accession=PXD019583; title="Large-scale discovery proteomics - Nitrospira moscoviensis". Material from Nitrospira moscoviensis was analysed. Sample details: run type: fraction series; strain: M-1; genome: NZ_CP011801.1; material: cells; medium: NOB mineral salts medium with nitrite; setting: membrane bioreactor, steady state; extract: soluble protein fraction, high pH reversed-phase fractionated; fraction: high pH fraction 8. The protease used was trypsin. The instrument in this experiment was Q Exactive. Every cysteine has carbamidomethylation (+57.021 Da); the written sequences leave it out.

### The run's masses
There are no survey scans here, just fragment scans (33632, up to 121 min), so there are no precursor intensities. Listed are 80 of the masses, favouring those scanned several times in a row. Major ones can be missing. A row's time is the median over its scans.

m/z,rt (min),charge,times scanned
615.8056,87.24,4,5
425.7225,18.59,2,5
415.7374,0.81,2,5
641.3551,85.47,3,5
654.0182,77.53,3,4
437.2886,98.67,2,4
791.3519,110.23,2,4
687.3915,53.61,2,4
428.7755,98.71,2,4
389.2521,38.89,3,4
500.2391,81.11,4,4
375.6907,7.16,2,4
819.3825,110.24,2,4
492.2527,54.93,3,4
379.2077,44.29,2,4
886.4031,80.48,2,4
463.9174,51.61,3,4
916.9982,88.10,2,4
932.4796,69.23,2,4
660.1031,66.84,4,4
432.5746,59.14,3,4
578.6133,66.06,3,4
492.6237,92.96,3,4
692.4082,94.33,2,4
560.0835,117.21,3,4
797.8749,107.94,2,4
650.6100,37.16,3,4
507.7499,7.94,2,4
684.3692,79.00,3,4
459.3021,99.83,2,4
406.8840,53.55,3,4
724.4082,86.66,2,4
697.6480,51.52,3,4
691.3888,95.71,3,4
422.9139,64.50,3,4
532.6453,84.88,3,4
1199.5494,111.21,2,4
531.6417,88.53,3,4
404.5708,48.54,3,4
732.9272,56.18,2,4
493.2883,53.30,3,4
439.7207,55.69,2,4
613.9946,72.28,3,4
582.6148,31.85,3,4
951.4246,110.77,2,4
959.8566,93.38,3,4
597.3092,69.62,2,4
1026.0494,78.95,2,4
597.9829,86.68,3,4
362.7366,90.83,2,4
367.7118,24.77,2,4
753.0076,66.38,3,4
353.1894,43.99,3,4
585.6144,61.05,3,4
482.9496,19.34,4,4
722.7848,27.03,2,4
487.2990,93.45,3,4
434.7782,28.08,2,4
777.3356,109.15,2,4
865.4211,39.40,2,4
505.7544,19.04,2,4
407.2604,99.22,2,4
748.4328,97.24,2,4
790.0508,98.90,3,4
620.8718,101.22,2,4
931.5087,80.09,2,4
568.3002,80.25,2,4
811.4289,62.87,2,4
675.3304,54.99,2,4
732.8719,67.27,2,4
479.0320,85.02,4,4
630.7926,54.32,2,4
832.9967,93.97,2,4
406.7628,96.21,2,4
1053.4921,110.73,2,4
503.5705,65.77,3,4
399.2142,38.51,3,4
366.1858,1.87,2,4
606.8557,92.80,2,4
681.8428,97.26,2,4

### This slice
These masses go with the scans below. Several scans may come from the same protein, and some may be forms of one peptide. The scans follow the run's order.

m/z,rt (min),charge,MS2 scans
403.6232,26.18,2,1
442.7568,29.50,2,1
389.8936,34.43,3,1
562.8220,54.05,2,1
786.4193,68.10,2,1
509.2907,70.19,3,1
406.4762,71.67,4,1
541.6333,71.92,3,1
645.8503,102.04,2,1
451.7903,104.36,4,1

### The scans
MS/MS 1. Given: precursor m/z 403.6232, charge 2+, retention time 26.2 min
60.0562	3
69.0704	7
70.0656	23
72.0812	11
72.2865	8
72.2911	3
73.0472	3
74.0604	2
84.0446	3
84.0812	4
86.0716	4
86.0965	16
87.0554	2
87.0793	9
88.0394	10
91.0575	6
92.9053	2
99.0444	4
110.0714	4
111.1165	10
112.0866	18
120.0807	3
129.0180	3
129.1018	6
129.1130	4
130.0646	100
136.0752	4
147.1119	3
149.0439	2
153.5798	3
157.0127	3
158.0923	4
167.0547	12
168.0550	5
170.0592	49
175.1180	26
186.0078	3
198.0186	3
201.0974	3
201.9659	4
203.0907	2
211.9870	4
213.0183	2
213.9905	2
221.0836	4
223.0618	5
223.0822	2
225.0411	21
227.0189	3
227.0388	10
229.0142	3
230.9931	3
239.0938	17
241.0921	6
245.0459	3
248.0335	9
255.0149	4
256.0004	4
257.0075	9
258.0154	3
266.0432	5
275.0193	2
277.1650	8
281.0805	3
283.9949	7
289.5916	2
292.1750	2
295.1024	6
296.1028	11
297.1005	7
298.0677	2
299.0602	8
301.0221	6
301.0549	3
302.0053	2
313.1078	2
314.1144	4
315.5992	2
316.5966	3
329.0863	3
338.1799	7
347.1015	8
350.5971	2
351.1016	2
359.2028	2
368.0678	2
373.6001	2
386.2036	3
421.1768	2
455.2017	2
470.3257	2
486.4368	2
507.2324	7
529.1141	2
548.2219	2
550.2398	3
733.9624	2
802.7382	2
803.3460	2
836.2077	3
Ion assignments: no ion series assigned
Possible sequences: unassigned

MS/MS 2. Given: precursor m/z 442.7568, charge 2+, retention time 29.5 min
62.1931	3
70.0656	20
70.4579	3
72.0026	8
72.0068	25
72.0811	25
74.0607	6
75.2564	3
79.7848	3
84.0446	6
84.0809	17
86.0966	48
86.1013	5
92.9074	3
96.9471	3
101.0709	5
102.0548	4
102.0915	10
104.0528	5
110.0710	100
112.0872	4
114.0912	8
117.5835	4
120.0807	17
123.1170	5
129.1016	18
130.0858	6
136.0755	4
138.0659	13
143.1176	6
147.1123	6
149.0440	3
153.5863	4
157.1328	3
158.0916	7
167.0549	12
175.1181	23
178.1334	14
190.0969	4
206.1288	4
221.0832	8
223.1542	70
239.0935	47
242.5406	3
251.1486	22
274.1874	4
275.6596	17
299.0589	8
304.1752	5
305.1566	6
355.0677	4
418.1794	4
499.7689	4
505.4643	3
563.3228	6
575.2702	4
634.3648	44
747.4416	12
Ion assignments: {"175.1181": "y1", "634.3648": "y6", "747.4416": "y7", "251.1486": "b2", "563.3228": "b6", "158.0916": "y1-NH3", "305.1566": "y2-NH3", "304.1752": "b3-H2O", "223.1542": "a2", "86.0966": "L/I immonium", "110.0710": "H immonium", "112.0872": "R-NH3 immonium", "120.0807": "F immonium"}
Possible sequences:
  HIAAGLFR [highly likely]
From: Acetoacetate metabolism regulatory protein AtoC (atoC, A0A0K2GF92)

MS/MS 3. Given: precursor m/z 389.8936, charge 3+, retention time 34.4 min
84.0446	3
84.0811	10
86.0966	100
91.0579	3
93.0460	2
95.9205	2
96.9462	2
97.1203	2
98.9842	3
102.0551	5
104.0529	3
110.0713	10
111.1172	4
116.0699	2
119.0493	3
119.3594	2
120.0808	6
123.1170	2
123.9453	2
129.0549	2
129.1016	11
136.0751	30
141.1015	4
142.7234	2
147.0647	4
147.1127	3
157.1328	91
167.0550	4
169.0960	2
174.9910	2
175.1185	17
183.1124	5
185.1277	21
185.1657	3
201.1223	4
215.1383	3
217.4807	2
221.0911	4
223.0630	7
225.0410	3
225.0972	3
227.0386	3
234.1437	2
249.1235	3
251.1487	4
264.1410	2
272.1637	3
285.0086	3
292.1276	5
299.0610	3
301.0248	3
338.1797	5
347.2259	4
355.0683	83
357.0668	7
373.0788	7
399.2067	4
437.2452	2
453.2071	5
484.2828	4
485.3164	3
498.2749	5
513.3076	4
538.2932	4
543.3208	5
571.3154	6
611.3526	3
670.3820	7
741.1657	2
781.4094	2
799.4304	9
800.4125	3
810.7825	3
Ion assignments: {"147.1127": "y1", "234.1437": "y2", "347.2259": "y3", "484.2828": "y4", "571.3154": "y5", "670.3820": "y6", "799.4304": "y7", "185.1277": "b2", "129.1016": "y1-H2O", "781.4094": "y7-H2O", "157.1328": "a2", "183.1124": "internal LS-H2O", "201.1223": "internal LS", "225.0972": "internal SH", "251.1487": "internal HL", "338.1797": "internal SHL", "437.2452": "internal VSHL", "453.2071": "internal EVSH", "84.0446": "E-H2O immonium", "84.0811": "K-NH3 immonium", "86.0966": "L/I immonium", "102.0551": "E immonium", "110.0713": "H immonium"}
Possible sequences:
  AIAIEVSHLSK [almost certain]
From: Daunorubicin/doxorubicin resistance ATP-binding protein DrrA (drrA, A0A0K2G7I3)

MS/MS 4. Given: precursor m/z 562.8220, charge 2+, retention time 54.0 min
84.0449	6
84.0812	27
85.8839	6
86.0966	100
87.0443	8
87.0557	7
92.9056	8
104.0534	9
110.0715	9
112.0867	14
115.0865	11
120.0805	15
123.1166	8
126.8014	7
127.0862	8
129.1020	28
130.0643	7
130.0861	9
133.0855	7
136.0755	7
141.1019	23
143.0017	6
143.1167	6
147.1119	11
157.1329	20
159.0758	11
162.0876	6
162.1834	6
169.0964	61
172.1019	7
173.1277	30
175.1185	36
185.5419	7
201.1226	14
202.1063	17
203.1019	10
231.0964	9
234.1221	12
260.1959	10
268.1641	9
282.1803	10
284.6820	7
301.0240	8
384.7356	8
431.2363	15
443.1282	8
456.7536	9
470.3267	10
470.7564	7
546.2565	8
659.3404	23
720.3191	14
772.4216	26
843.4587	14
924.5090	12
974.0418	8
Ion assignments: {"175.1185": "y1", "431.2363": "y4", "546.2565": "y5", "659.3404": "y6", "772.4216": "y7", "843.4587": "y8", "470.7564": "y9^2", "282.1803": "b3", "157.1329": "a2", "86.0966": "L/I immonium", "87.0557": "N immonium", "112.0867": "R-NH3 immonium"}
Possible sequences:
  AIPAILDAANR [almost certain]
From: Daunorubicin/doxorubicin resistance ATP-binding protein DrrA (drrA, A0A0K2G7I3)

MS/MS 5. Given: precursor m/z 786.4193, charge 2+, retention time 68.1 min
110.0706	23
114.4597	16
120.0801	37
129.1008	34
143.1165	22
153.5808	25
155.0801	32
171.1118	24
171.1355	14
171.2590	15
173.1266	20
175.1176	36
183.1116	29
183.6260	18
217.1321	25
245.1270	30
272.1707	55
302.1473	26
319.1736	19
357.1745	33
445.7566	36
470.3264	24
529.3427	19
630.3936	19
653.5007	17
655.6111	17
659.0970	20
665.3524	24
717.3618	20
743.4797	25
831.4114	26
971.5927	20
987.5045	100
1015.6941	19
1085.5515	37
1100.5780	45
Ion assignments: {"175.1176": "y1", "272.1707": "y2", "717.3618": "y6", "831.4114": "y7", "987.5045": "y9", "1100.5780": "y10", "171.1118": "b2", "143.1165": "a2", "302.1473": "internal GPF", "120.0801": "F immonium"}
Possible sequences:
  AVGPFIGVNCTAIPR [almost certain]
From: Acetoacetate metabolism regulatory protein AtoC (atoC, A0A0K2GF92)

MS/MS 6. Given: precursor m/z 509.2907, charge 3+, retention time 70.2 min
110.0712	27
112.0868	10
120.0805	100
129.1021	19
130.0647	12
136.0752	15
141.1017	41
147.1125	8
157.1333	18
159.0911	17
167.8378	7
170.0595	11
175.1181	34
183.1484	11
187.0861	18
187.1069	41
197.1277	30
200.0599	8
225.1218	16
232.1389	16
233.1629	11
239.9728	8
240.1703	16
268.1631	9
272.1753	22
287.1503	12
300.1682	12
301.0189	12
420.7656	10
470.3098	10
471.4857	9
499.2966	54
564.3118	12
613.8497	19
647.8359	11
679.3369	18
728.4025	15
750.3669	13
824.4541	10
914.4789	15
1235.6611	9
Ion assignments: {"175.1181": "y1", "499.2966": "y4", "824.4541": "y7", "564.3118": "y9^2", "613.8497": "y10^2", "300.1682": "b2", "272.1753": "a2", "112.0868": "R-NH3 immonium", "120.0805": "F immonium", "159.0911": "W immonium"}
Possible sequences:
  LWVFRPIDPVQR [highly likely]
From: Single-stranded-DNA-specific exonuclease RecJ (recJ, A0A0K2GGD3)

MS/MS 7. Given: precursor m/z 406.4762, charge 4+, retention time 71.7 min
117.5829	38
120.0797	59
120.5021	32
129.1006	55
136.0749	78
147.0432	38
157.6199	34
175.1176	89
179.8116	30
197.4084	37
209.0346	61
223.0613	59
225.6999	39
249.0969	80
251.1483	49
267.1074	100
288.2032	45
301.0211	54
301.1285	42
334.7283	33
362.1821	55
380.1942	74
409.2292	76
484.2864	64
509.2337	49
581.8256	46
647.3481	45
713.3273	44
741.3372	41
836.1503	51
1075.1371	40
Ion assignments: {"484.2864": "y4", "647.3481": "y5", "267.1074": "b2", "380.1942": "b3", "509.2337": "b4", "129.1006": "y1-H2O", "249.0969": "b2-H2O", "362.1821": "b3-H2O", "136.0749": "Y immonium"}
Possible sequences:
  EHLELLGALYHLSK [highly likely]
From: Daunorubicin/doxorubicin resistance ATP-binding protein DrrA (drrA, A0A0K2G7I3)

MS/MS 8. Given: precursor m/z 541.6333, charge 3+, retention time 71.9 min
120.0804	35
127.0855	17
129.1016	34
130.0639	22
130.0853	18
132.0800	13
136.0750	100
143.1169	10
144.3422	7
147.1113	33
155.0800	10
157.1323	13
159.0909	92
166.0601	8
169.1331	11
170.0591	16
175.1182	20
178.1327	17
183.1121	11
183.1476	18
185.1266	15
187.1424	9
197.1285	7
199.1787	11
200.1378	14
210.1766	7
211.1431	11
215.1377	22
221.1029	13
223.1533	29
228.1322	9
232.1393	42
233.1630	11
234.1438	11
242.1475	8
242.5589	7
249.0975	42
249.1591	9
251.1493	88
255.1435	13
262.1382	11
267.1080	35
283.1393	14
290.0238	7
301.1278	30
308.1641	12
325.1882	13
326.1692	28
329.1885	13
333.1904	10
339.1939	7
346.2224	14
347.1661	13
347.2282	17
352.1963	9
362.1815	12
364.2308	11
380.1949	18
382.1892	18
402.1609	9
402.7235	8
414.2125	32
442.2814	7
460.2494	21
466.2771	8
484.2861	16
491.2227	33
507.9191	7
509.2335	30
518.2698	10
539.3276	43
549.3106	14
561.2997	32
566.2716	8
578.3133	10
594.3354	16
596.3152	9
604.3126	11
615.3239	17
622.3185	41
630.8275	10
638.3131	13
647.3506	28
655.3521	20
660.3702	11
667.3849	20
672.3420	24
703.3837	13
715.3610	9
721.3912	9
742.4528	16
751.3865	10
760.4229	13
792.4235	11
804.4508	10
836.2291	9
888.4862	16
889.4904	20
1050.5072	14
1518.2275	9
Same neutral mass as scan 7, at another charge and at about the same time. Shared peaks include that scan's b2, b3, b4, y4 and y5.
Ion assignments: {"147.1113": "y1", "234.1438": "y2", "347.2282": "y3", "484.2861": "y4", "647.3506": "y5", "888.4862": "y8", "267.1080": "b2", "380.1949": "b3", "509.2335": "b4", "622.3185": "b5", "792.4235": "b7", "129.1016": "y1-H2O", "130.0853": "y1-NH3", "466.2771": "y4-H2O", "249.0975": "b2-H2O", "362.1815": "b3-H2O", "491.2227": "b4-H2O", "604.3126": "b5-H2O", "561.2997": "b10-H2O^2", "352.1963": "a3", "242.1475": "internal LGA", "414.2125": "internal LYH", "136.0750": "Y immonium"}
Possible sequences:
  EHLELLGALYHLSK [almost certain]
From: Daunorubicin/doxorubicin resistance ATP-binding protein DrrA (drrA, A0A0K2G7I3)

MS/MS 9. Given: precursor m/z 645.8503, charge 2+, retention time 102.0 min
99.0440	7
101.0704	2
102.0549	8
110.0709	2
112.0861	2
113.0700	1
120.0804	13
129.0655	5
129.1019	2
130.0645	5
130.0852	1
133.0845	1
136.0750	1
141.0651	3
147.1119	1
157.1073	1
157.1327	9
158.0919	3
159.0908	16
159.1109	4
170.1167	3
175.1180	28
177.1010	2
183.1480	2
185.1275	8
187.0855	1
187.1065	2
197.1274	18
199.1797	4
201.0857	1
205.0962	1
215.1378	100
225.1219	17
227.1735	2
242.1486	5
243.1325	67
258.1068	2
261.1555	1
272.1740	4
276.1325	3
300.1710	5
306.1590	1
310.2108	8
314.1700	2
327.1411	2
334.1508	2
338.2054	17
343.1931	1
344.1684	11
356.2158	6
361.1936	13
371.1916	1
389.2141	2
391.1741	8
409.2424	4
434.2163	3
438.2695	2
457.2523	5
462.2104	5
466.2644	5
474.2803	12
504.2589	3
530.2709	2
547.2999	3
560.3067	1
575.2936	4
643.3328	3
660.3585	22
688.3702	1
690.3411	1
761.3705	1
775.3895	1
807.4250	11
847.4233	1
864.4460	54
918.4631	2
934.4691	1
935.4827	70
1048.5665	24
Ion assignments: {"175.1180": "y1", "361.1936": "y2", "474.2803": "y3", "660.3585": "y4", "807.4250": "y5", "864.4460": "y6", "935.4827": "y7", "1048.5665": "y8", "243.1325": "b2", "356.2158": "b3", "157.1073": "y1-H2O", "158.0919": "y1-NH3", "344.1684": "y2-NH3", "457.2523": "y3-NH3", "643.3328": "y4-NH3", "847.4233": "y6-NH3", "918.4631": "y7-NH3", "225.1219": "b2-H2O", "338.2054": "b3-H2O", "409.2424": "b4-H2O", "466.2644": "b5-H2O", "102.0549": "a1", "215.1378": "a2", "101.0704": "internal AG-CO", "129.0655": "internal AG", "157.1327": "internal IA-CO", "177.1010": "internal GF-CO", "185.1275": "internal IA", "199.1797": "internal LI-CO", "205.0962": "internal GF", "227.1735": "internal LI", "242.1486": "internal IAG", "272.1740": "internal WL-CO", "276.1325": "internal AGF", "300.1710": "internal WL", "306.1590": "internal FW-CO", "334.1508": "internal FW", "389.2141": "internal IAGF", "391.1741": "internal GFW", "462.2104": "internal AGFW", "504.2589": "internal GFWL", "112.0861": "R-NH3 immonium", "120.0804": "F immonium", "159.0908": "W immonium"}
Possible sequences:
  ELIAGFWLWR [almost certain]
From: YCII-related domain-containing protein (NITMOv2_0432, A0A0K2G7D6)

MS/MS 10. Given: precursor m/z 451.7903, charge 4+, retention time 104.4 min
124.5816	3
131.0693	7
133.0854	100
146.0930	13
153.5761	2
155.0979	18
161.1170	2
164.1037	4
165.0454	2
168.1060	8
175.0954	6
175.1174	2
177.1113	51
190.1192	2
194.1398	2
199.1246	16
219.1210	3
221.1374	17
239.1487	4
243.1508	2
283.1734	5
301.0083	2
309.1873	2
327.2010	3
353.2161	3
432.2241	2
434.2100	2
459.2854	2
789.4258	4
Ion assignments: no ion series assigned
Possible sequences: no reliable match

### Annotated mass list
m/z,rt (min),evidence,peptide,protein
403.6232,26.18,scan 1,unknown,-
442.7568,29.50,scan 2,HIAAGLFR,atoC
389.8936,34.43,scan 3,AIAIEVSHLSK,drrA
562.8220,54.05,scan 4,AIPAILDAANR,drrA
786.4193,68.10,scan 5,AVGPFIGVNCTAIPR,atoC
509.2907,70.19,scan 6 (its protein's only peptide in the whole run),LWVFRPIDPVQR,recJ (rests on one peptide)
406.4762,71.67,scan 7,EHLELLGALYHLSK,drrA
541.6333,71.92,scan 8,EHLELLGALYHLSK,drrA
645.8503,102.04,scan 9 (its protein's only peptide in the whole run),ELIAGFWLWR,YCII-related domain-containing protein (A0A0K2G7D6) (rests on one peptide)
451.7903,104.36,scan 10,unknown,-

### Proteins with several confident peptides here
- Scans 2 and 5: 2 peptides of Acetoacetate metabolism regulatory protein AtoC (atoC, A0A0K2GF92). These scans cover residues 192-206 and 291-298 of its 463 residues.
- Scans 3, 4, 7 and 8: 3 peptides of Daunorubicin/doxorubicin resistance ATP-binding protein DrrA (drrA, A0A0K2G7I3). These scans cover residues 4-14, 98-111 and 276-286 of its 322 residues.